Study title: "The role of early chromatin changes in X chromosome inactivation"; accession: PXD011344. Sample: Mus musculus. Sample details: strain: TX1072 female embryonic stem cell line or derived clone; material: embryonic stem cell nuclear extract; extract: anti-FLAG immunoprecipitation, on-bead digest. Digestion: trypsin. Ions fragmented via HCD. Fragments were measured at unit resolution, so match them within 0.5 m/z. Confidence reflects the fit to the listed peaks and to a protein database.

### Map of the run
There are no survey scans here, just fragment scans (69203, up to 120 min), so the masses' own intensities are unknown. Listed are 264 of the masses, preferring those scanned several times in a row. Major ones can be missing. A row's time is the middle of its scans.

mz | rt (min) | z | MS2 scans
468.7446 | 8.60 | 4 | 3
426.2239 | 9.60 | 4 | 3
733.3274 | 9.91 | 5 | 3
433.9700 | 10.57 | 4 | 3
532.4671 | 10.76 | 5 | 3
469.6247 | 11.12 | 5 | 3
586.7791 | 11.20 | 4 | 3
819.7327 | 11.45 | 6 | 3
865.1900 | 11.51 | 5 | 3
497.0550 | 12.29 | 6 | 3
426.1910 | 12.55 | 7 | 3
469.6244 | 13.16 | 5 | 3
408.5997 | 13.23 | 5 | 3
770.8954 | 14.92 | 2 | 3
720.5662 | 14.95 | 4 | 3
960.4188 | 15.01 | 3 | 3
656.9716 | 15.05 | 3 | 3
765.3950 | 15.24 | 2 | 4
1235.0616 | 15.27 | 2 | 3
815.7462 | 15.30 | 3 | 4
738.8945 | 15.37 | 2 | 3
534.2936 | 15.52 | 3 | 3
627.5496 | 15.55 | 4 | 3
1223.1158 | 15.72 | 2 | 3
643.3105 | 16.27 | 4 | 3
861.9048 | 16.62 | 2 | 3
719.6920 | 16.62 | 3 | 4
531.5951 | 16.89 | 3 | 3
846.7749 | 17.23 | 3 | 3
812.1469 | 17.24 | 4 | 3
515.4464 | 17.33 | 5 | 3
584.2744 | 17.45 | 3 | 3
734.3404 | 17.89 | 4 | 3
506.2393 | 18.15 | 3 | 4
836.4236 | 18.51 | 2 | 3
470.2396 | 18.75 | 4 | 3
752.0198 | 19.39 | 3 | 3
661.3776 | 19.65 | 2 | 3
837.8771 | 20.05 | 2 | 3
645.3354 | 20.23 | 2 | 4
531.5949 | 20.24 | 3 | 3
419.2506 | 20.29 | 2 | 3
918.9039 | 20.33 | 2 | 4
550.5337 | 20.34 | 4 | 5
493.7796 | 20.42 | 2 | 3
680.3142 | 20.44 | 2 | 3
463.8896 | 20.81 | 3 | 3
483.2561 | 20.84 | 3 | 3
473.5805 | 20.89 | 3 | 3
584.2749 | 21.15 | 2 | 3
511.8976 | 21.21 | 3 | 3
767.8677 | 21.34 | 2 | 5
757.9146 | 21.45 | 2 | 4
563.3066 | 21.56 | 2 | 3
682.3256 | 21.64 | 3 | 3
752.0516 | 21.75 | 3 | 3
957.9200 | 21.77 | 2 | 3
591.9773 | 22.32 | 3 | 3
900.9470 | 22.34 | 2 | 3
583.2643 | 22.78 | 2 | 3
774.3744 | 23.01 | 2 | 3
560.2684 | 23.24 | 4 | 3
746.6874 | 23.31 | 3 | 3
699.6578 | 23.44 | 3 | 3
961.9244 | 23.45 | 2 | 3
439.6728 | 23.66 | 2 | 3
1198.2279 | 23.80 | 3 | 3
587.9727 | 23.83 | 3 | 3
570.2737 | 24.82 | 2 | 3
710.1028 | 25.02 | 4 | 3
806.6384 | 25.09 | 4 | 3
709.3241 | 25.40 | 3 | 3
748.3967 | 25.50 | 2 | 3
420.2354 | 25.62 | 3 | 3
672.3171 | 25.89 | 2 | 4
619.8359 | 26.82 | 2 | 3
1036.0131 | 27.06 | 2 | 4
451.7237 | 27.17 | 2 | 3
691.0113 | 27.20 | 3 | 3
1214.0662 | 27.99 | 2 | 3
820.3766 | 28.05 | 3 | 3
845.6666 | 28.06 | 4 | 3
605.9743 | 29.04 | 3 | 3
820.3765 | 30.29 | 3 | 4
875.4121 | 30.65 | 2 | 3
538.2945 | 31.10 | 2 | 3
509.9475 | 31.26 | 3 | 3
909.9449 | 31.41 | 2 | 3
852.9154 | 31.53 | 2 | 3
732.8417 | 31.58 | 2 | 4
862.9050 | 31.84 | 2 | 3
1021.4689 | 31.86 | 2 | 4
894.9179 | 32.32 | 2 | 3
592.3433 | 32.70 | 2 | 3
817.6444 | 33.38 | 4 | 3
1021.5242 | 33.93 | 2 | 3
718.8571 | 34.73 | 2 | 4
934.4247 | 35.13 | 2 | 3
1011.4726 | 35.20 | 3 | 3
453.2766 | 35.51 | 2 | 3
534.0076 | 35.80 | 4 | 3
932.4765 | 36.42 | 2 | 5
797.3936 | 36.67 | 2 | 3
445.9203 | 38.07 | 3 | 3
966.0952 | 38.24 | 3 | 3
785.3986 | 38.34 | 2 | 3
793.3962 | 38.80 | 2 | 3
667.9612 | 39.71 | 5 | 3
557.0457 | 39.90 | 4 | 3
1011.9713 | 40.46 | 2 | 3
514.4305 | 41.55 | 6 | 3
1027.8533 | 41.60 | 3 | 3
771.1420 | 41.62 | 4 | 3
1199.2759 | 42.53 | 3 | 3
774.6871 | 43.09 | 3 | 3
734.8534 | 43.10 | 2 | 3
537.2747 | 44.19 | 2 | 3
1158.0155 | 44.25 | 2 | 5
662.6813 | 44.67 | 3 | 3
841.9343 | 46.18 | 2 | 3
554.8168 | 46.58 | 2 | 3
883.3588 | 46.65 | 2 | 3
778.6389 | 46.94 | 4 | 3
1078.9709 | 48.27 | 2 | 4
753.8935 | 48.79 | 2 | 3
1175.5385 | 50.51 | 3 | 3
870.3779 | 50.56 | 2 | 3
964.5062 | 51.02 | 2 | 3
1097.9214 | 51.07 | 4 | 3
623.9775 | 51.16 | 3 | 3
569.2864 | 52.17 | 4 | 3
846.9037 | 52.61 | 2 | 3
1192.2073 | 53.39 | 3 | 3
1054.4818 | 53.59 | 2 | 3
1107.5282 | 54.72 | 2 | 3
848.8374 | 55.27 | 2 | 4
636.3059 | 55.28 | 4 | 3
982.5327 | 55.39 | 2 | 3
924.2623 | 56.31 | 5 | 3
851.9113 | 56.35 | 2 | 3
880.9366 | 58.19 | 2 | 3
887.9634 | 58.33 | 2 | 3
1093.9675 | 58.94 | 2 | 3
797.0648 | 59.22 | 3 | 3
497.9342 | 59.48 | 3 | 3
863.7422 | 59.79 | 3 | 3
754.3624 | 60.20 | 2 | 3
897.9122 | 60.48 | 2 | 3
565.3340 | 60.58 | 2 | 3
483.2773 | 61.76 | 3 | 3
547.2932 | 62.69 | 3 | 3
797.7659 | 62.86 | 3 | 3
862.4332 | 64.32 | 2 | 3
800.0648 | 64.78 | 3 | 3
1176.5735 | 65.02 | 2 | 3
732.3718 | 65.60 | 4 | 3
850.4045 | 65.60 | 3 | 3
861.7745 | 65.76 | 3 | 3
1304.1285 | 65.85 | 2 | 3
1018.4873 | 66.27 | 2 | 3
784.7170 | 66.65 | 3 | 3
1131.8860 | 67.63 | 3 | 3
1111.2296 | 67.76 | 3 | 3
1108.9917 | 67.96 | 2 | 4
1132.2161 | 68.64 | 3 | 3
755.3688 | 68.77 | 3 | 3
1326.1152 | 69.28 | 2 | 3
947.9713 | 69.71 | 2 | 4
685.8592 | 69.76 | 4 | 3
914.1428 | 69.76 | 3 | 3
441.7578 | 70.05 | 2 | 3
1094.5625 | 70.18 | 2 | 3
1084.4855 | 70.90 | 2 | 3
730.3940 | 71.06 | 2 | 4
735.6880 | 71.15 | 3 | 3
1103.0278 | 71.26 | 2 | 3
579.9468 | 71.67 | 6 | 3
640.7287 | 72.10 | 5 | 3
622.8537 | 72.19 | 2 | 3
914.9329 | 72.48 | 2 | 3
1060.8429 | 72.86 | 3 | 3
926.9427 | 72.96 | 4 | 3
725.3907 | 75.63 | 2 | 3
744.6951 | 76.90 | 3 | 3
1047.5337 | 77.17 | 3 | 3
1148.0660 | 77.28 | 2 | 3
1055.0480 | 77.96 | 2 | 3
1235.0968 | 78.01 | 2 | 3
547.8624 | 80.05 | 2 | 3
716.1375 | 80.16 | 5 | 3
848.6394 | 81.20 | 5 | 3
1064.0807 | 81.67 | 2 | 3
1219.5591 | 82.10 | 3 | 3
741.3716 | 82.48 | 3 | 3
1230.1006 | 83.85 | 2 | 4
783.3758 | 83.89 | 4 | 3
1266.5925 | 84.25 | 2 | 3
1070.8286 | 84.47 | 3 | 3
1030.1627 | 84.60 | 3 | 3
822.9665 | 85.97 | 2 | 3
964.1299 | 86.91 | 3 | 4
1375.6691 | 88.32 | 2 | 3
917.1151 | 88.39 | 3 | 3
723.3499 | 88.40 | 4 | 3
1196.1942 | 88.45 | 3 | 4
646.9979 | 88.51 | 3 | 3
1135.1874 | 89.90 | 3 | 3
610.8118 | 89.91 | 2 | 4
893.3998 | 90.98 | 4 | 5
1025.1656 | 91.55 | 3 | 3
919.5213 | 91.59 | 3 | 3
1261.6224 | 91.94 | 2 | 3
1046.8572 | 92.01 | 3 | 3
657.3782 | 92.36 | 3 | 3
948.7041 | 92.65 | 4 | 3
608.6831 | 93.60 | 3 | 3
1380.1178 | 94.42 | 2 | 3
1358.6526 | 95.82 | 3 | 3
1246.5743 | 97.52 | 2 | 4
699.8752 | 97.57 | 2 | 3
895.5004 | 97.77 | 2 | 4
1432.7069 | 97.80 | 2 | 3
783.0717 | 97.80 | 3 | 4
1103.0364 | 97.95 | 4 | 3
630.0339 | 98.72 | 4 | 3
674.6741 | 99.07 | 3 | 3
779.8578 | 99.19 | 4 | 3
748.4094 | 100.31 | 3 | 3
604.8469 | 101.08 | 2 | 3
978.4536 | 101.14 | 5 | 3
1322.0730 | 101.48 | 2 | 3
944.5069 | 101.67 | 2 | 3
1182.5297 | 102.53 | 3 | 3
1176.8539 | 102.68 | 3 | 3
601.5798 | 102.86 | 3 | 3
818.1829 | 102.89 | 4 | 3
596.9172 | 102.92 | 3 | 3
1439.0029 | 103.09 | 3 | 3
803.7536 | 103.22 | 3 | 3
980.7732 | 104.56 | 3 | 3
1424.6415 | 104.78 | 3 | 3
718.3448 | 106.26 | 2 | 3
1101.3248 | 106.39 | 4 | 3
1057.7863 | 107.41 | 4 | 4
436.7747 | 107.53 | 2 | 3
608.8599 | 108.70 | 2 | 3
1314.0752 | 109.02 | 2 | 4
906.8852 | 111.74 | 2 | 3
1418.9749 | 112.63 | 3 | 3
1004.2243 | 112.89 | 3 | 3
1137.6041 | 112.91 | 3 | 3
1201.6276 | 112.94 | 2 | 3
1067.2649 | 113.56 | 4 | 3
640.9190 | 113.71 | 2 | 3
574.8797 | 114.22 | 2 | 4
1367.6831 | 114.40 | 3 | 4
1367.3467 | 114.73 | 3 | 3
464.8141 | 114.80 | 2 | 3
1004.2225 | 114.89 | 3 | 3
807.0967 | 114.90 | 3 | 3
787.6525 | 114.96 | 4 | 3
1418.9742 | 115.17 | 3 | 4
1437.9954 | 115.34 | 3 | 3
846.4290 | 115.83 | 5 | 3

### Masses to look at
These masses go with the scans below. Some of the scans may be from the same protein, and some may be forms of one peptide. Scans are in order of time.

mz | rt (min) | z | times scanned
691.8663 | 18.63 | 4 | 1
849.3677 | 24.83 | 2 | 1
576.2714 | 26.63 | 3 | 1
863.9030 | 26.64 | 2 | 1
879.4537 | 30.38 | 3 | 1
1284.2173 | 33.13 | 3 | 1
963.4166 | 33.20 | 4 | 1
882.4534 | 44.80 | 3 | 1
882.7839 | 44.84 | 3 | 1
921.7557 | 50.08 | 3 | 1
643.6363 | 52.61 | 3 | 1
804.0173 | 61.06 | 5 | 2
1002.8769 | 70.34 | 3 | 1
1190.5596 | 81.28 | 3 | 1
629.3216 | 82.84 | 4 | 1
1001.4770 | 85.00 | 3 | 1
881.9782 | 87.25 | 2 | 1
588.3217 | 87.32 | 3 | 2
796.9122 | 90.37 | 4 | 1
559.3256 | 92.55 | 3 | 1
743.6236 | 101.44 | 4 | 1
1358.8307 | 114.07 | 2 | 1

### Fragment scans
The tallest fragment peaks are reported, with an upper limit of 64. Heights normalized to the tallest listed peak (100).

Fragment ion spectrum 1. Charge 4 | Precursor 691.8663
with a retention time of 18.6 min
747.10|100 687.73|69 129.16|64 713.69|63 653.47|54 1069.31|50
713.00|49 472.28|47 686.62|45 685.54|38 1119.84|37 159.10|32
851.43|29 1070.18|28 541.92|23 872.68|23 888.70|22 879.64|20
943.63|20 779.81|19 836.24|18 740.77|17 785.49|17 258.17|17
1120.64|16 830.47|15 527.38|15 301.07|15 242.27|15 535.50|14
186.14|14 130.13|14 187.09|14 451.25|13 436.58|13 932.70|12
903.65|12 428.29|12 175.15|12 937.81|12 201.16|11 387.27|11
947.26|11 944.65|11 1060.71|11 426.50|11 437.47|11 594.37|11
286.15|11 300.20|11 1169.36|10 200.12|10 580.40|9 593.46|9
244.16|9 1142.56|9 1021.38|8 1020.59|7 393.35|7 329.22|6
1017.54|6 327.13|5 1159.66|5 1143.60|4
Fragment matches:
* 159.10 = imm W
* 175.15 = y1
* 242.27 = b2
* 329.22 = y6++
* 393.35 = y7++
* 428.29 = b3
* 472.28 = y4
* 527.38 = b4
* 541.92 = y16+++
* 580.40 = y11++
* 687.73 = p-H2O++++
* 713.00 = y21+++
* 747.10 = y22+++
* 785.49 = y7
* 872.68 = y8
* 879.64 = y25+++
* 888.70 = b17-H2O++
* 947.26 = b18++
* 1020.59 = y20++
* 1069.31 = y21++
* 1119.84 = y22++
* 1142.56 = b10
* 1143.60 = b10 M+1
* 1159.66 = y11
* 1169.36 = y23++
Match: KLWVTPSSENPHGATSTVSQGKPSLR
How sure: very strong, 99%

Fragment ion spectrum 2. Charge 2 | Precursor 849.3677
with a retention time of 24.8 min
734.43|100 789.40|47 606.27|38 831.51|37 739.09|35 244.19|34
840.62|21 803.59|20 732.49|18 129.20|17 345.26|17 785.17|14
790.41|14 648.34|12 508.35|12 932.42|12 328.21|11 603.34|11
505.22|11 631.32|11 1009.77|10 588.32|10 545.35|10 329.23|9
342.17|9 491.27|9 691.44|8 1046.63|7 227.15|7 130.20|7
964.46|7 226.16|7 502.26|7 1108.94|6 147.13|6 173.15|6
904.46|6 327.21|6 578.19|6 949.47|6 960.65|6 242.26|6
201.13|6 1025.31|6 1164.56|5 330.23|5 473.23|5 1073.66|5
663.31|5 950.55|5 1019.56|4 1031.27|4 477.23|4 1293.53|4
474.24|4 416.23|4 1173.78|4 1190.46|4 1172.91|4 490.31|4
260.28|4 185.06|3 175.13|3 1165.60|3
Fragment matches:
* 129.20 = y1-H2O
* 147.13 = y1
* 244.19 = y2 or b2
* 327.21 = y3-H2O
* 328.21 = y3-NH3
* 345.26 = y3 or a3
* 490.31 = y4-H2O
* 491.27 = y4-NH3
* 502.26 = b4
* 508.35 = y4
* 603.34 = a5
* 631.32 = b5
* 663.31 = y10++
* 734.43 = y6
* 840.62 = p-H2O++
* 964.46 = b7
* 1190.46 = b9
Match: SREEEW[Dioxidation]DPEYTPK
How sure: moderate, 80%

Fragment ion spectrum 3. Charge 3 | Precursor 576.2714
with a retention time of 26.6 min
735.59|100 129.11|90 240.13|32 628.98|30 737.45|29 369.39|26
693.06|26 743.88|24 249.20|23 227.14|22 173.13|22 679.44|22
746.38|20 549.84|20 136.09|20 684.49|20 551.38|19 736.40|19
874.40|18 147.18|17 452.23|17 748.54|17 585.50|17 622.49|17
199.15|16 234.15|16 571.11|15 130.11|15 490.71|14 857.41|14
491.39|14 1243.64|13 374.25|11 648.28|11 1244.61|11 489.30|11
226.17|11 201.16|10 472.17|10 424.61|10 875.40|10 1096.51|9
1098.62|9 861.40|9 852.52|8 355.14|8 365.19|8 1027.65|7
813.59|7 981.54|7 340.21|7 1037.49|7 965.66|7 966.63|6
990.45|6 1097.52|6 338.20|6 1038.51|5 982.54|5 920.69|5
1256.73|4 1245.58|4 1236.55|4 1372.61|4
Fragment matches:
* 129.11 = y1-H2O
* 147.18 = y1
* 234.15 = y2
* 240.13 = b2-H2O
* 338.20 = b3-NH3
* 355.14 = b3
* 365.19 = y3
* 369.39 = y6++
* 491.39 = y8++
* 622.49 = y10++
* 735.59 = y12++
* 737.45 = y6
* 746.38 = b6
* 861.40 = b7
* 981.54 = y8
* 982.54 = y8 M+1
* 990.45 = b8
* 1096.51 = y9
* 1097.52 = y9 M+1
* 1243.64 = y10
* 1244.61 = y10 M+1
* 1372.61 = y11
Match: KEPEFDDEPKFMSK
How sure: very strong, 99%

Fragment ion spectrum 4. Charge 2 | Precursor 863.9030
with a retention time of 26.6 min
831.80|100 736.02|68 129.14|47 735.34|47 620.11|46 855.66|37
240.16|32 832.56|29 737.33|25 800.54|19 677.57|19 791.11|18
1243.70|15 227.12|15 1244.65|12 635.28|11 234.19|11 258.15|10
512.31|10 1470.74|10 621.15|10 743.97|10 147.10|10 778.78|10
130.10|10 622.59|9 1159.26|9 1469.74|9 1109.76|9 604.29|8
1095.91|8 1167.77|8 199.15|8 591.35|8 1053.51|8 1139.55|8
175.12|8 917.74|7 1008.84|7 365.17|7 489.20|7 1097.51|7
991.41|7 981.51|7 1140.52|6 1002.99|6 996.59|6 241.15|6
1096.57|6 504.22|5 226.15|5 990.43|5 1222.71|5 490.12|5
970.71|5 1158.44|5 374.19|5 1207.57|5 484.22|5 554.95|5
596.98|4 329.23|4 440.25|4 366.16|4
Same neutral mass as scan 3, at another charge and at about the same time. The peaks in common include that scan's y2, y3, y6, y8, y9, y10, y10++ and y12++.
Fragment matches:
* 129.14 = y1-H2O
* 147.10 = y1
* 234.19 = y2
* 240.16 = b2-H2O
* 258.15 = b2
* 365.17 = y3
* 484.22 = b4
* 512.31 = y4
* 622.59 = y10++
* 735.34 = y12++
* 737.33 = y6
* 791.11 = b13++ or y13-H2O++
* 981.51 = y8
* 990.43 = b8
* 1096.57 = y9
* 1243.70 = y10
* 1244.65 = y10 M+1
* 1469.74 = y12
* 1470.74 = y12 M+1
Match: KEPEFDDEPKFMSK
How sure: very strong, 99%

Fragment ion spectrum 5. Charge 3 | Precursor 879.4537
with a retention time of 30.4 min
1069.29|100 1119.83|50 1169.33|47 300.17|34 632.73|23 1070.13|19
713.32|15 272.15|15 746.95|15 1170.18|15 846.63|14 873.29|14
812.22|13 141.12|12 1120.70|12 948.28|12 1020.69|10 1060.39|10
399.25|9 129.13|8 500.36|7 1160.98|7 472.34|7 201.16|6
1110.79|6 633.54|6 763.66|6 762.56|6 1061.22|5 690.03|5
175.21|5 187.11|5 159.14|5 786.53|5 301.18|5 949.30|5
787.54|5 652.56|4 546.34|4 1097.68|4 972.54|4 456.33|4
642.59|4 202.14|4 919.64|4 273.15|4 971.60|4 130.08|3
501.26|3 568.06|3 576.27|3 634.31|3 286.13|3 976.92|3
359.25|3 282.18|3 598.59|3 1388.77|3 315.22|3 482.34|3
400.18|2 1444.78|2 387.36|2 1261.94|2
Compared with scan 1, the neutral mass is about 128.10 Da lighter. Shared peaks include scan 1's y1, y4, y20++, y21++, y21+++, y22++, y22+++ and y23++. Shifted by that mass: that scan's b3 to 300.17 (b2 here), b4 to 399.25 (b3 here).
Fragment matches:
* 159.14 = imm W
* 175.21 = y1
* 272.15 = a2
* 282.18 = b2-H2O
* 300.17 = b2
* 399.25 = b3
* 400.18 = b3 M+1
* 472.34 = y4
* 482.34 = b4-H2O
* 500.36 = b4
* 713.32 = y21+++
* 746.95 = y22+++
* 763.66 = y15++
* 812.22 = y16++
* 971.60 = y9
* 1020.69 = y20++
* 1060.39 = y21-H2O++ or y21-NH3++
* 1069.29 = y21++
* 1119.83 = y22++
* 1169.33 = y23++
* 1388.77 = y14
Match: LWVTPSSENPHGATSTVSQGKPSLR
How sure: very strong, 99%

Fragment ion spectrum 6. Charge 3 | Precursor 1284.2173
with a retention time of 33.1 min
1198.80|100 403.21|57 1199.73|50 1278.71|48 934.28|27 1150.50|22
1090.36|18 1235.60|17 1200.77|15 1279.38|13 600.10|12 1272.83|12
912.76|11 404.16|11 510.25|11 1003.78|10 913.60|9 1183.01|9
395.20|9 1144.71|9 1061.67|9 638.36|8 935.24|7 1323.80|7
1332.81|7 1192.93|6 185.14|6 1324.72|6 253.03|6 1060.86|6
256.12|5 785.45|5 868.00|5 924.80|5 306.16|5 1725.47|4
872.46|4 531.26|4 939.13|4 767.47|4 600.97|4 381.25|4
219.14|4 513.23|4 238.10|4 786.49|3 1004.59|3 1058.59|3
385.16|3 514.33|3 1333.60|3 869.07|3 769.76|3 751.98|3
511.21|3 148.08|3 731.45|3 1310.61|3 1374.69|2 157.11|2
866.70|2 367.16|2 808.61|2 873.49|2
Fragment matches:
* 148.08 = y1
* 219.14 = y2
* 306.16 = y3
* 367.16 = a3
* 385.16 = y4-H2O
* 395.20 = b3
* 403.21 = y4
* 404.16 = y4 M+1
* 510.25 = b4
* 511.21 = b4 M+1
* 513.23 = y5-H2O
* 531.26 = y5
* 638.36 = b5
* 731.45 = y7
* 751.98 = y13++
* 767.47 = b6-H2O
* 785.45 = b6
* 786.49 = b6 M+1
* 808.61 = b14++
* 872.46 = b7
* 873.49 = b7 M+1
* 939.13 = y17++
* 1003.78 = y18++
* 1058.59 = b9
* 1060.86 = y19++
* 1150.50 = b30+++
* 1183.01 = y21++
* 1198.80 = y32+++
* 1235.60 = b33+++
* 1332.81 = y24++
* 1374.69 = b24++
Match: WAHDKFSGEEGEIEDDESGTENREEKDSLQPSAE
How sure: very strong, 99%

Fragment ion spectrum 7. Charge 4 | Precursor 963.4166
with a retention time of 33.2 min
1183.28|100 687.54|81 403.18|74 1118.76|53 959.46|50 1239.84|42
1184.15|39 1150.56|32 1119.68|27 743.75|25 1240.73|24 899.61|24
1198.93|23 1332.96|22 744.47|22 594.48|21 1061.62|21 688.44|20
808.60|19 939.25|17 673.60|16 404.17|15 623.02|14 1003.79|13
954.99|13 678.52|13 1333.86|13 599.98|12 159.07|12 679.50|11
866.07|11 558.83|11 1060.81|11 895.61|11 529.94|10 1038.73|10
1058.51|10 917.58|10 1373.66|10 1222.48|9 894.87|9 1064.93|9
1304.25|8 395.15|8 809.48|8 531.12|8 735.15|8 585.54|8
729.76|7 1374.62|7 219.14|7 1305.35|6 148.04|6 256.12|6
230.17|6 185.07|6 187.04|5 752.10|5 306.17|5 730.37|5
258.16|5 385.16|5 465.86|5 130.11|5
Same neutral mass as scan 6, in a different charge state and at about the same time. Recurring here: scan 6's y3, y4, y13++, y17++, y18++, y19++, y21++ and y24++.
Fragment matches:
* 130.11 = y1-H2O
* 148.04 = y1
* 159.07 = imm W
* 219.14 = y2
* 230.17 = a2
* 258.16 = b2
* 306.17 = y3
* 385.16 = y4-H2O
* 395.15 = b3
* 403.18 = y4
* 404.17 = y4 M+1
* 529.94 = b9++
* 594.48 = b10++
* 623.02 = b11++
* 687.54 = b12++
* 743.75 = b13++
* 752.10 = y13++
* 808.60 = b14++
* 866.07 = b15++
* 895.61 = y16++
* 939.25 = y17++
* 1003.79 = y18++
* 1058.51 = b9
* 1060.81 = y19++
* 1118.76 = y20++
* 1150.56 = b30+++
* 1183.28 = y21++
* 1222.48 = y33+++
* 1239.84 = y22++
* 1304.25 = y23++
* 1332.96 = y24++
* 1373.66 = b12
Match: WAHDKFSGEEGEIEDDESGTENREEKDSLQPSAE
How sure: very strong, 99%

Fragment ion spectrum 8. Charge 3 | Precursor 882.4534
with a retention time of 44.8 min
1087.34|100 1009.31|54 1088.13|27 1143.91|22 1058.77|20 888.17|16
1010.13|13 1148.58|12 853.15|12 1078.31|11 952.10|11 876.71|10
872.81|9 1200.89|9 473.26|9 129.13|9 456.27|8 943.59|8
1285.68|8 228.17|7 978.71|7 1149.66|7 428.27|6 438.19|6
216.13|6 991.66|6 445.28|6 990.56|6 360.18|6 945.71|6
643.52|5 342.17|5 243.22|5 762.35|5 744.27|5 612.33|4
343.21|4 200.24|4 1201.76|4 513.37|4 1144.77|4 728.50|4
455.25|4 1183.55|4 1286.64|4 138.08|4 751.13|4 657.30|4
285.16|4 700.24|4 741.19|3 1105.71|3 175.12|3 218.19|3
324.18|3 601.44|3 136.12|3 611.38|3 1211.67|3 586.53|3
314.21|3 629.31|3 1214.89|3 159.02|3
Fragment matches:
* 129.13 = y1-H2O
* 136.12 = imm Y
* 200.24 = y2-H2O
* 228.17 = b3-H2O
* 342.17 = b4-H2O
* 360.18 = b4
* 455.25 = b5-H2O
* 456.27 = b5-NH3
* 473.26 = b5
* 611.38 = b7-H2O
* 612.33 = b7-NH3
* 629.31 = b7
* 643.52 = y12++
* 657.30 = y6
* 728.50 = y7
* 876.71 = p-H2O+++
* 888.17 = y17++
* 952.10 = y18++
* 990.56 = y9
* 1009.31 = y19++
* 1058.77 = y20++
* 1078.31 = y21-H2O++
* 1087.34 = y21++
* 1143.91 = y22++
* 1148.58 = y11
* 1149.66 = y11 M+1
* 1200.89 = y23++
* 1214.89 = b24++
* 1285.68 = y12
* 1286.64 = y12 M+1
Match: GSTNLGVNQAGFTLHSAVYAARPDAK
How sure: very strong, 99%

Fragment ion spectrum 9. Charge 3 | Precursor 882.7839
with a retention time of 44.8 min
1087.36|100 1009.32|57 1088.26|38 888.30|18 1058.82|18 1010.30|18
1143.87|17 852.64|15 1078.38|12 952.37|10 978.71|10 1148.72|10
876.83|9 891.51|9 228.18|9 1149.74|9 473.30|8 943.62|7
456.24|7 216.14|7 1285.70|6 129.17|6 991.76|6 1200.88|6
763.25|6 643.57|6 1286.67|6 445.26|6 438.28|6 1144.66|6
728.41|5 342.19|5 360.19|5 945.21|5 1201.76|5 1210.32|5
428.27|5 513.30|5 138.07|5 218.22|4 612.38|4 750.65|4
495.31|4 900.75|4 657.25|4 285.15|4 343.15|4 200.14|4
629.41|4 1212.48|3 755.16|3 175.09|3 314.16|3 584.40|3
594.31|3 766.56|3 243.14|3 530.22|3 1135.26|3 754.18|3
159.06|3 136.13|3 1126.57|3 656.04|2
Against scan 8, the neutral mass is about 0.99 Da heavier. Recurring here: that scan's y12, y12++, y17++, y18++, y19++, y20++, y21++ and y22++.
Fragment matches:
* 129.17 = y1-H2O
* 136.13 = imm Y
* 228.18 = b3-H2O
* 342.19 = b4-H2O
* 360.19 = b4
* 445.26 = a5
* 456.24 = b5-NH3
* 473.30 = b5
* 513.30 = b6-NH3
* 530.22 = b6
* 612.38 = b7-NH3
* 629.41 = b7
* 643.57 = y12++
* 728.41 = y7
* 750.65 = y14++
* 852.64 = y16++
* 876.83 = p-H2O+++
* 888.30 = y17++
* 891.51 = y8
* 952.37 = y18++
* 1009.32 = y19++
* 1058.82 = y20++
* 1087.36 = y21++
* 1143.87 = y22++
* 1148.72 = y11
* 1149.74 = y11 M+1
* 1285.70 = y12
* 1286.67 = y12 M+1
Match: GSTNLGVNQ[Deamidated]AGFTLHSAVYAARPDAK
How sure: weak, 55%
Not ruled out: GSTNLGVN[Deamidated]QAGFTLHSAVYAARPDAK (very weak, 25%); GSTNLGVNQAGFTLHSAVYAARPDAK via the M+1 peak (very weak, 10%)

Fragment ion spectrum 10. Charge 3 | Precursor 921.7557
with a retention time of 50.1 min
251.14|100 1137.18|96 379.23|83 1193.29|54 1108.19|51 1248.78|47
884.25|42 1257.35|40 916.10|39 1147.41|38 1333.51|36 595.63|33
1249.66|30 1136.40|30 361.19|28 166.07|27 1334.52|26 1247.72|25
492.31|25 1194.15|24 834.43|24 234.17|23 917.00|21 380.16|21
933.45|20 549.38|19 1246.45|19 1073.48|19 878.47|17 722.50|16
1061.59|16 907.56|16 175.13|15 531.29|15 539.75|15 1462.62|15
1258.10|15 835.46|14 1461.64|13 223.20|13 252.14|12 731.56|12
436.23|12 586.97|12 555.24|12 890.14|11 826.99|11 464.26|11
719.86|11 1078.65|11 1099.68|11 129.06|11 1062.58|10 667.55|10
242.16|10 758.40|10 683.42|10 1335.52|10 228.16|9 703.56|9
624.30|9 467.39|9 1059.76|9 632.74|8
Fragment matches:
* 175.13 = y1
* 223.20 = a2
* 251.14 = b2
* 361.19 = y3
* 379.23 = b3
* 380.16 = b3 M+1
* 464.26 = a4
* 467.39 = b9++
* 492.31 = b4
* 531.29 = b5-H2O or b10++
* 549.38 = b5
* 555.24 = y5
* 595.63 = b11++
* 667.55 = y12++
* 683.42 = y6
* 722.50 = y13-H2O++
* 731.56 = y13++
* 834.43 = b8
* 835.46 = b8 M+1
* 884.25 = y24+++
* 933.45 = b9
* 1059.76 = y19++
* 1061.59 = b10
* 1062.58 = b10 M+1
* 1108.19 = y20++
* 1136.40 = y21++
* 1147.41 = y10
* 1193.29 = y22++
* 1246.45 = y11
* 1257.35 = y23++
* 1333.51 = y12
* 1334.52 = y12 M+1
* 1461.64 = y13
* 1462.62 = y13 M+1
Match: IHQIGPGMVQQIQSVCM[Oxidation]E[Dehydrated]CQGHGER
How sure: strong, 85%

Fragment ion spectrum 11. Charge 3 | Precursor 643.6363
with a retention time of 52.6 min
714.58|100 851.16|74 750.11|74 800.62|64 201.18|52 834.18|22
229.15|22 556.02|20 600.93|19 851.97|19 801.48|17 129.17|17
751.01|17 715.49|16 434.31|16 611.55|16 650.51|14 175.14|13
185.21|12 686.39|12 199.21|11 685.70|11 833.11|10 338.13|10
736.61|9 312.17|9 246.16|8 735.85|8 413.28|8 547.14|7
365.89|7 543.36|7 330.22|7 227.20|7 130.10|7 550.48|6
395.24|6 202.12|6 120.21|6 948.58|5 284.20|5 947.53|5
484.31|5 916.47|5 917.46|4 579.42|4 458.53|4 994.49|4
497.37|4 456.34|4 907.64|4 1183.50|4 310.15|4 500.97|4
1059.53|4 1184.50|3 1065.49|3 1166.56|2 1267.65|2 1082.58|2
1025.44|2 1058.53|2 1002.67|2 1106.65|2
Fragment matches:
* 175.14 = y1
* 201.18 = a2
* 229.15 = b2
* 246.16 = y2
* 312.17 = b3-H2O
* 330.22 = b3
* 413.28 = b4-H2O
* 434.31 = y4
* 484.31 = b5-H2O
* 550.48 = y9++
* 600.93 = y10++
* 650.51 = y11++
* 685.70 = y12++
* 714.58 = y13++
* 750.11 = y14++
* 800.62 = y15++
* 851.16 = y16++
* 907.64 = y17++
* 1183.50 = y10-NH3
* 1184.50 = y10-NH3 M+1
Match: DLTTAGAVTQCYRDMGAR
How sure: very strong, 99%

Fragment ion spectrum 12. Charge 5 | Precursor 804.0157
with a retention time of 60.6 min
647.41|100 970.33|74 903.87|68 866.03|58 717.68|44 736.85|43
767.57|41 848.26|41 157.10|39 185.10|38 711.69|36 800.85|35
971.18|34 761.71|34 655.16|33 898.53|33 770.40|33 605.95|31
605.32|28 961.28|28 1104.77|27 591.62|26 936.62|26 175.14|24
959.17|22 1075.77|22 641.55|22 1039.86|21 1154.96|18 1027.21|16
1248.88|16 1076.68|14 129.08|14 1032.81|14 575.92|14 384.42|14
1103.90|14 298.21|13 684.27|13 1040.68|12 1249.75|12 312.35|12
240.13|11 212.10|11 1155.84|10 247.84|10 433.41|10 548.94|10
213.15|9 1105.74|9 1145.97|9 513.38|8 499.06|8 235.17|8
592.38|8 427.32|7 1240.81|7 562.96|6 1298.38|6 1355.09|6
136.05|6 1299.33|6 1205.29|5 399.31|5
Fragment matches:
* 136.05 = imm Y
* 157.10 = a2 or y1-H2O
* 175.14 = y1
* 185.10 = b2
* 247.84 = y3++
* 298.21 = b3
* 312.35 = y4++
* 399.31 = a4
* 427.32 = b4
* 433.41 = y6++
* 575.92 = y8++
* 605.32 = b10++ or y4-H2O
* 655.16 = b11++
* 684.27 = b6
* 711.69 = b12++
* 717.68 = y17+++
* 736.85 = y18+++
* 770.40 = y19+++
* 866.03 = y22+++
* 903.87 = y23+++
* 936.62 = y24+++
* 970.33 = y15++
* 1027.21 = y16++
* 1039.86 = b19++
* 1075.77 = y17++
* 1103.90 = y18++
* 1154.96 = y19++ or y29+++
* 1205.29 = y20++
* 1248.88 = y21++
* 1298.38 = y22++
* 1355.09 = y23++
Match: AIIEKEYQPHVIVSTTGPNPFNTLTDRELEEYRR
How sure: very strong, 99%

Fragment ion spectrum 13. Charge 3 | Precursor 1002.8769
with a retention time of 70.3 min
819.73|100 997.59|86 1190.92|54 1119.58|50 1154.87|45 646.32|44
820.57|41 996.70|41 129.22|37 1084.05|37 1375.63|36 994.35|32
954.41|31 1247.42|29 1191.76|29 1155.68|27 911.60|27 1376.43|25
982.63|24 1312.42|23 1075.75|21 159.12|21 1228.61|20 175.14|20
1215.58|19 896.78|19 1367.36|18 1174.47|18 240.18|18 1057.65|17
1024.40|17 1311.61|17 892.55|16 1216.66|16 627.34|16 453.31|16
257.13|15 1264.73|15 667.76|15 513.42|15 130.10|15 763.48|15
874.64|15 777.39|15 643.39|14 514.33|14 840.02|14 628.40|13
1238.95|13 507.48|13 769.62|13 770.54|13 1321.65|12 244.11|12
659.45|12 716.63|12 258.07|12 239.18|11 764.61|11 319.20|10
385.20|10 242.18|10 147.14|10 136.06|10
Fragment matches:
* 129.22 = b2++
* 136.06 = imm Y
* 175.14 = y1
* 239.18 = b2-H2O
* 240.18 = b2-NH3
* 244.11 = y2-H2O
* 257.13 = b2
* 319.20 = y3
* 385.20 = b3
* 627.34 = b5
* 659.45 = y6
* 769.62 = b7
* 874.64 = y23+++
* 896.78 = b23+++
* 911.60 = b16++ or b9
* 982.63 = y16-H2O++
* 996.70 = p-H2O+++
* 1024.40 = b10
* 1084.05 = y18++
* 1119.58 = y19++
* 1154.87 = y20++
* 1174.47 = b20++
* 1311.61 = y23++
* 1321.65 = y11
* 1375.63 = y24++
Match: KQQELAAAALYQQLQHQHFLQLVGSR via the M+1 peak
How sure: very weak, 25%
Not ruled out: KQQELAAAALYQQLQ[Deamidated]HQHFLQLVGSR (very weak, 25%); KQQELAAAALYQQ[Deamidated]LQHQHFLQLVGSR (very weak, 20%); KQQELAAAALYQ[Deamidated]QLQHQHFLQLVGSR (very weak, 20%)

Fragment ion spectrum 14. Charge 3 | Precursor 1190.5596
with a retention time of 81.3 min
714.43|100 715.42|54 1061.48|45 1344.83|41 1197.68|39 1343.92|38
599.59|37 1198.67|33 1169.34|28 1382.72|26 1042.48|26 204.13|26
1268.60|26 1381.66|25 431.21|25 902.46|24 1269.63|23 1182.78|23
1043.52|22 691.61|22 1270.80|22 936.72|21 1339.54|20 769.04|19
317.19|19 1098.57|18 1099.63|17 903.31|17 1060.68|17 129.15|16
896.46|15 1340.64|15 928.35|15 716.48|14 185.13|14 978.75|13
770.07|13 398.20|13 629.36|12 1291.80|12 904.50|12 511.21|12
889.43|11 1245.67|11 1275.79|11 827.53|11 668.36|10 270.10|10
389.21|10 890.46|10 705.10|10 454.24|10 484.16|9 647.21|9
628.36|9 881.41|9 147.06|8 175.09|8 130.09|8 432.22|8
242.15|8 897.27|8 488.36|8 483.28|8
Fragment matches:
* 129.15 = y1-H2O
* 147.06 = y1
* 204.13 = y2
* 317.19 = y3
* 431.21 = y4
* 432.22 = y4 M+1
* 599.59 = y11++
* 647.21 = b6
* 714.43 = y6
* 715.42 = y6 M+1
* 827.53 = y7
* 902.46 = b8
* 903.31 = b8 M+1
* 1042.48 = b22-H2O++ or y22-H2O++
* 1043.52 = y9
* 1098.57 = b10
* 1197.68 = y11
* 1198.67 = y11 M+1
* 1268.60 = b12
* 1269.63 = b12 M+1
* 1339.54 = b13
* 1340.64 = b13 M+1
* 1381.66 = y13
* 1382.72 = y13 M+1
Match: [Acetyl]-SGEDSEVRPVAVAEGSSNGSSGSPSPGDTLPWNLGK
How sure: strong, 90%

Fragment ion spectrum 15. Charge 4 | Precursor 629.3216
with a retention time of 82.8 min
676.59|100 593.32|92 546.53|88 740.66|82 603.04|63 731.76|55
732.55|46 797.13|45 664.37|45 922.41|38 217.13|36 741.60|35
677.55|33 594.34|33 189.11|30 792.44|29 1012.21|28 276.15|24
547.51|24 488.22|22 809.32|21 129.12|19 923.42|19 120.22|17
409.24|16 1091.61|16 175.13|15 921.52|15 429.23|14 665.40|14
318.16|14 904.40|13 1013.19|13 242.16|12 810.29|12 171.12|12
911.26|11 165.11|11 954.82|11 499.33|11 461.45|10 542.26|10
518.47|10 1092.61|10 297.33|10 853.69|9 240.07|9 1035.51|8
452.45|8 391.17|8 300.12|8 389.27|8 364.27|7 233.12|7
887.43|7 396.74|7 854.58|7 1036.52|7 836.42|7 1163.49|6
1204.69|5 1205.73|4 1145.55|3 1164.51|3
Fragment matches:
* 120.22 = imm F
* 175.13 = y1
* 189.11 = a2
* 217.13 = b2
* 297.33 = y5++
* 364.27 = b3
* 391.17 = y3-H2O
* 396.74 = y7++
* 409.24 = y3
* 461.45 = y8++
* 546.53 = y10++
* 593.32 = y5
* 594.34 = y5 M+1
* 603.04 = y11++
* 664.37 = y6
* 665.40 = y6 M+1
* 676.59 = y12++
* 740.66 = y13++
* 792.44 = y7
* 797.13 = y14++
* 809.32 = b7
* 810.29 = b7 M+1
* 853.69 = y15++
* 904.40 = b8-H2O
* 911.26 = y16++
* 921.52 = y8
* 922.41 = b8
* 923.42 = b8 M+1
* 954.82 = y17++
* 1012.21 = y18++
* 1035.51 = b9
* 1036.52 = b9 M+1
* 1091.61 = y10
* 1092.61 = y10 M+1
* 1145.55 = b10-H2O
* 1163.49 = b10
* 1164.51 = b10 M+1
* 1204.69 = y11
* 1205.73 = y11 M+1
Match: SEFQDSDLLQFLGLEKAPSPHR
How sure: very strong, 99%

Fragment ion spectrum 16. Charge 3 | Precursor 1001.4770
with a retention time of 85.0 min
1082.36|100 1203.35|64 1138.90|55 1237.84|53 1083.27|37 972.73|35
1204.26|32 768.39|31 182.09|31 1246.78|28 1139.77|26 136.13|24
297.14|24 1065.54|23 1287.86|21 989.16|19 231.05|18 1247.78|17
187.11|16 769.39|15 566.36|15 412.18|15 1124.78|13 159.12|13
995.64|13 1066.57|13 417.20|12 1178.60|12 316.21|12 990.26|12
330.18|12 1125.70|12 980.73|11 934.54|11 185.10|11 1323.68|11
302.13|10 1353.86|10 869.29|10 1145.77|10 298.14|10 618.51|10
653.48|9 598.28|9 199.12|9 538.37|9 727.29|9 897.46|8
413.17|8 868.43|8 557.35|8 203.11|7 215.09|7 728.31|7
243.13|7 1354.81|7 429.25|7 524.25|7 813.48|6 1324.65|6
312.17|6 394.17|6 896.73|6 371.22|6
Fragment matches:
* 136.13 = imm Y
* 182.09 = y1
* 185.10 = b2
* 215.09 = b4++
* 297.14 = y2
* 316.21 = b3
* 394.17 = y3-H2O
* 412.18 = y3
* 429.25 = b4
* 538.37 = a5
* 566.36 = b5
* 598.28 = y5
* 618.51 = b12++
* 653.48 = b6
* 727.29 = y6
* 768.39 = b7
* 769.39 = b7 M+1
* 868.43 = b16++
* 989.16 = b19++
* 995.64 = p-H2O+++
* 1065.54 = b10
* 1066.57 = b10 M+1
* 1082.36 = b21++
* 1138.90 = b22++
* 1178.60 = b11
* 1203.35 = b23++
* 1237.84 = b24-H2O++
* 1246.78 = b24++
* 1287.86 = y24++
* 1353.86 = b26++
Match: ALMLHSDPSILGYSLHGPSGEIESVDDY
How sure: very strong, 99%

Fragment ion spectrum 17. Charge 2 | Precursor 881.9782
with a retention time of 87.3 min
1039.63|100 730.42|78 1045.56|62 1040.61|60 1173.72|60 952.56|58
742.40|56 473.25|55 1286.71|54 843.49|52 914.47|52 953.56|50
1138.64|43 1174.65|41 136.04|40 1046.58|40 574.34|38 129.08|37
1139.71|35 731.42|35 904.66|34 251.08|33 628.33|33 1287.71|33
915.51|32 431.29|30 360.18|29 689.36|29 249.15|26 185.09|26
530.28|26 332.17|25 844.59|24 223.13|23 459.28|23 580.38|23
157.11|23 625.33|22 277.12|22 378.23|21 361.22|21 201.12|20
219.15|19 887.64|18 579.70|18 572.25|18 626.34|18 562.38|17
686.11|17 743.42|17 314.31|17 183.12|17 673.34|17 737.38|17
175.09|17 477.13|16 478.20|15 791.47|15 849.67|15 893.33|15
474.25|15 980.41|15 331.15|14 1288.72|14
Fragment matches:
* 157.11 = y1-H2O
* 175.09 = y1
* 249.15 = a2
* 277.12 = b2
* 360.18 = b3-H2O
* 378.23 = b3
* 459.28 = b4-H2O
* 473.25 = y4
* 474.25 = y4 M+1
* 562.38 = a5
* 574.34 = y5
* 673.34 = y6
* 730.42 = y7
* 731.42 = y7 M+1
* 791.47 = y15-H2O++
* 843.49 = y8
* 844.59 = y8 M+1
* 914.47 = y9
* 915.51 = y9 M+1
* 1045.56 = y10
* 1046.58 = y10 M+1
* 1173.72 = y11
* 1174.65 = y11 M+1
* 1286.71 = y12
* 1287.71 = y12 M+1
Match: YLTVLQMAIGVTPSNR
How sure: very strong, 99%

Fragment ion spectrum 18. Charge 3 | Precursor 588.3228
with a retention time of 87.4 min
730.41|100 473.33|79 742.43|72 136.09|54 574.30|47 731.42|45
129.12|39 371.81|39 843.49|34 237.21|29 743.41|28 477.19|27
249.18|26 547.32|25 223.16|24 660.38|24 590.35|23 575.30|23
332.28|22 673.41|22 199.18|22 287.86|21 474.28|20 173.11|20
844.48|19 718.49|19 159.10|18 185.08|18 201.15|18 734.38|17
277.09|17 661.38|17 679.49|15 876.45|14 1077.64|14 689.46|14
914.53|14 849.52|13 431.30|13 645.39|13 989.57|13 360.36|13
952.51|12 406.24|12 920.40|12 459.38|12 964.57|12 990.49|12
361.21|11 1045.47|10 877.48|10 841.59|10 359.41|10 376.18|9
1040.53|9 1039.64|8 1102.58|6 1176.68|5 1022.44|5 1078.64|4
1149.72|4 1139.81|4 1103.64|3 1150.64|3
Same neutral mass as scan 17, in a different charge state and at about the same time. Recurring here: scan 17's b2, y4, y5, y6, y7, y8, y9 and y10.
Fragment matches:
* 136.09 = imm Y
* 237.21 = y4++
* 249.18 = a2
* 277.09 = b2
* 287.86 = y5++
* 376.18 = y3
* 459.38 = b4-H2O
* 473.33 = y4
* 474.28 = y4 M+1
* 477.19 = b4
* 574.30 = y5
* 575.30 = y5 M+1
* 590.35 = b5
* 673.41 = y6
* 718.49 = b6
* 730.41 = y7
* 731.42 = y7 M+1
* 843.49 = y8
* 844.48 = y8 M+1
* 849.52 = b7
* 914.53 = y9
* 920.40 = b8
* 1045.47 = y10
Match: YLTVLQMAIGVTPSNR
How sure: very strong, 99%

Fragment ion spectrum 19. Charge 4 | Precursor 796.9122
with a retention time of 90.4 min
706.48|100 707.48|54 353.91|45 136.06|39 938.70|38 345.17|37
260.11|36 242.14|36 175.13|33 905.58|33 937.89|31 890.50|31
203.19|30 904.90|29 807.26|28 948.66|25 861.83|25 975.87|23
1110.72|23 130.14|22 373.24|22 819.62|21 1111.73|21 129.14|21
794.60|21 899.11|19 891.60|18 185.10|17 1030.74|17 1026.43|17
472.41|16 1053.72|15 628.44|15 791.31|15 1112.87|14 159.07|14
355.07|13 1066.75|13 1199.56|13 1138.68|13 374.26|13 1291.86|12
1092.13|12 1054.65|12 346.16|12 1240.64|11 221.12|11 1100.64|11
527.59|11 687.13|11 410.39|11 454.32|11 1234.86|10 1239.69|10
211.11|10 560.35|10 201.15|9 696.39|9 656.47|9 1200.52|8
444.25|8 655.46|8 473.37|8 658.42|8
Fragment matches:
* 136.06 = imm Y
* 175.13 = y1
* 185.10 = b2-H2O
* 201.15 = y3++
* 203.19 = b2
* 242.14 = b3-H2O
* 260.11 = b3
* 353.91 = y6++
* 373.24 = b4
* 410.39 = y7++
* 454.32 = b5-H2O or y4-H2O
* 472.41 = y4
* 527.59 = y9++
* 706.48 = y6
* 707.48 = y6 M+1
* 819.62 = y7
* 890.50 = y8
* 904.90 = y25+++ or b26+++
* 937.89 = y26+++
* 975.87 = y17++ or y27+++
* 1026.43 = y18++
* 1053.72 = y9
* 1054.65 = y9 M+1
* 1110.72 = y10
* 1138.68 = b22-H2O++
* 1239.69 = y11
Match: TTGIVMDSGDGVTHTVPIYEGYALPHAILR via the M+1 peak
How sure: strong, 90%

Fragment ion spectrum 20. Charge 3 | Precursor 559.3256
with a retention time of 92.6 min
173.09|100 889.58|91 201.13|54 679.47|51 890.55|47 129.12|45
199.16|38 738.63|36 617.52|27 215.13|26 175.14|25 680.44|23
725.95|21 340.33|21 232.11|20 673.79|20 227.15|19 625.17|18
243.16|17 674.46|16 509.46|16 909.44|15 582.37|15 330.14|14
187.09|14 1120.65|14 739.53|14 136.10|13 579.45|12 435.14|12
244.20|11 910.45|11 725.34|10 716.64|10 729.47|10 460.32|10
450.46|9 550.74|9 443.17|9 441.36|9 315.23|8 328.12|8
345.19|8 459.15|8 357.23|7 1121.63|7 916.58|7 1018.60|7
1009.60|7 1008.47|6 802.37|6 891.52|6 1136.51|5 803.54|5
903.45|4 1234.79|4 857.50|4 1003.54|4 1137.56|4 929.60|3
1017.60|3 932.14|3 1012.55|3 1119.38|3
Fragment matches:
* 173.09 = a2
* 175.14 = y1
* 201.13 = b2
* 330.14 = b3
* 340.33 = y5++ or y8+++
* 443.17 = b4
* 509.46 = y8++
* 582.37 = y4
* 617.52 = y10++
* 673.79 = y11++
* 679.47 = y5
* 680.44 = y5 M+1
* 729.47 = y12-H2O++
* 738.63 = y12++
* 889.58 = y7
* 890.55 = y7 M+1
* 1017.60 = y8
* 1120.65 = y9
* 1121.63 = y9 M+1
Match: SLEILCKPIPFFLR
How sure: very strong, 99%

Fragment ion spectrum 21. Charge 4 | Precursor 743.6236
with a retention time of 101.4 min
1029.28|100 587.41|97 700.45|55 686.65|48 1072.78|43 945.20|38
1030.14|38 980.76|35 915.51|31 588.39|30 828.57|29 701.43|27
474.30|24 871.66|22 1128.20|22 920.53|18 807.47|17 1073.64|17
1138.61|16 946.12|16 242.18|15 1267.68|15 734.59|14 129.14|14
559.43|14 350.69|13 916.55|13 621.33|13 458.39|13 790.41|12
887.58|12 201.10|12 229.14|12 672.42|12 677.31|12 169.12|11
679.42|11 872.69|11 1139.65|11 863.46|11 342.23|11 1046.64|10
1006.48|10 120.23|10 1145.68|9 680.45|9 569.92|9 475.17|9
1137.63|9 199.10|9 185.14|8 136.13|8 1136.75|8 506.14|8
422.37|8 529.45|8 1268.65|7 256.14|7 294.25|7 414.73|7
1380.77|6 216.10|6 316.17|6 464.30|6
Fragment matches:
* 120.23 = imm F
* 129.14 = a1 or y1-H2O
* 256.14 = b2
* 294.25 = b5++
* 350.69 = b6++
* 414.73 = b7++
* 422.37 = y3
* 458.39 = b8++
* 474.30 = b4
* 475.17 = b4 M+1
* 569.92 = y9++
* 587.41 = b5
* 588.39 = b5 M+1
* 672.42 = a6
* 679.42 = y5
* 686.65 = y17+++
* 700.45 = b6
* 701.43 = b6 M+1
* 790.41 = y6-NH3
* 807.47 = y6
* 828.57 = b7
* 871.66 = y14++
* 887.58 = a8
* 915.51 = b8
* 916.55 = b8 M+1
* 920.53 = y7
* 945.20 = y15++
* 980.76 = y16++
* 1029.28 = y17++
* 1072.78 = y18++
* 1136.75 = y19++
* 1138.61 = y9
* 1139.65 = y9 M+1
* 1267.68 = y10
* 1268.65 = y10 M+1
* 1380.77 = y11
Match: RVSMILQSPAFCEELESMIQEQFKK
How sure: very strong, 99%

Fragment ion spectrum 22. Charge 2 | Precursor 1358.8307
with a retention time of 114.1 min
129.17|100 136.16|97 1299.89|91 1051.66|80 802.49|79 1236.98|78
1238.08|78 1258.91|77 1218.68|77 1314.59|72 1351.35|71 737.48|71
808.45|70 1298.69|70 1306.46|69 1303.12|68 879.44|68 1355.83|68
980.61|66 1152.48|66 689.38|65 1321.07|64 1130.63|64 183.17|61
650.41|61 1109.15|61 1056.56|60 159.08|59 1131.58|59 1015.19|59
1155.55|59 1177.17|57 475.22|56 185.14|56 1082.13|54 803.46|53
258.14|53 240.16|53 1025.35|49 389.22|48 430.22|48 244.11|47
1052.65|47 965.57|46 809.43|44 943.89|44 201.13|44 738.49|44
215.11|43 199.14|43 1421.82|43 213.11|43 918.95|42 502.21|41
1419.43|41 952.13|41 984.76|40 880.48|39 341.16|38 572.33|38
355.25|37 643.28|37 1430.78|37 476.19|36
Fragment matches: no assignments
Match: unidentified

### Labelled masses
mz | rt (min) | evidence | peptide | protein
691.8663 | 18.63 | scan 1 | KLWVTPSSENPHGATSTVSQGKPSLR | Tjp1
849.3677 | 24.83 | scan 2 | SREEEW[Dioxidation]DPEYTPK (uncertain) | Thrap3, if the peptide is right
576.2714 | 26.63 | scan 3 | KEPEFDDEPKFMSK | Thrap3
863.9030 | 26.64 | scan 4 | KEPEFDDEPKFMSK | Thrap3
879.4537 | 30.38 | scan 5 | LWVTPSSENPHGATSTVSQGKPSLR | Tjp1
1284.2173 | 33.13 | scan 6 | WAHDKFSGEEGEIEDDESGTENREEKDSLQPSAE | Thrap3
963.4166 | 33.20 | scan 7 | WAHDKFSGEEGEIEDDESGTENREEKDSLQPSAE | Thrap3
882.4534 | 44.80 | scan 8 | GSTNLGVNQAGFTLHSAVYAARPDAK | Add1
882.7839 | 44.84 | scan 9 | GSTNLGVNQ[Deamidated]AGFTLHSAVYAARPDAK (modification uncertain) | Add1
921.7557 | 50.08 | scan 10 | IHQIGPGMVQQIQSVCM[Oxidation]E[Dehydrated]CQGHGER | Dnaja1
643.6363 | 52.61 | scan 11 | DLTTAGAVTQCYRDMGAR | Rpl18a
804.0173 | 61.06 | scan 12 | AIIEKEYQPHVIVSTTGPNPFNTLTDRELEEYRR | Add1
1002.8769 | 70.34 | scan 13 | KQQELAAAALYQQLQHQHFLQLVGSR via the M+1 peak (uncertain) | Gigyf1
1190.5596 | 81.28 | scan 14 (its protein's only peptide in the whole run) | [Acetyl]-SGEDSEVRPVAVAEGSSNGSSGSPSPGDTLPWNLGK | Plec (rests on one peptide)
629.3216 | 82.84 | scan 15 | SEFQDSDLLQFLGLEKAPSPHR | Gdf3
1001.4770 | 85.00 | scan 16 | ALMLHSDPSILGYSLHGPSGEIESVDDY | Gigyf1
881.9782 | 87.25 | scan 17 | YLTVLQMAIGVTPSNR | Tjp1
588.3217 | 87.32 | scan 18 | YLTVLQMAIGVTPSNR | Tjp1
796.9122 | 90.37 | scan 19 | TTGIVMDSGDGVTHTVPIYEGYALPHAILR via the M+1 peak | Actb (or a close relative)
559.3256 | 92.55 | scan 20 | SLEILCKPIPFFLR | Mrpl15
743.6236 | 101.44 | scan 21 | RVSMILQSPAFCEELESMIQEQFKK | Add1
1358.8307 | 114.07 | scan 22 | unknown | -

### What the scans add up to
- Scans 1, 5, 17 and 18: 3 peptides of Tight junction protein 1 (Tjp1, A0A0U1RPB2). These scans cover residues 6-21 and 30-55 of its 171 residues.
- Scans 3, 4, 6 and 7: 2 peptides of Thyroid hormone receptor-associated protein 3 (Thrap3, Q569Z6). These scans cover residues 439-452 and 918-951 of its 951 residues. Scan 2 may belong here too.
- Scans 8, 9, 12 and 21: 3 peptides of Alpha-adducin (Add1, Q9QYC0). These scans cover residues 57-81, 210-235 and 544-577 of its 735 residues.
- Scans 13 and 16: 2 peptides of GRB10-interacting GYF protein 1 (Gigyf1, Q99MR1). These scans cover residues 555-580 and 1017-1044 of its 1044 residues.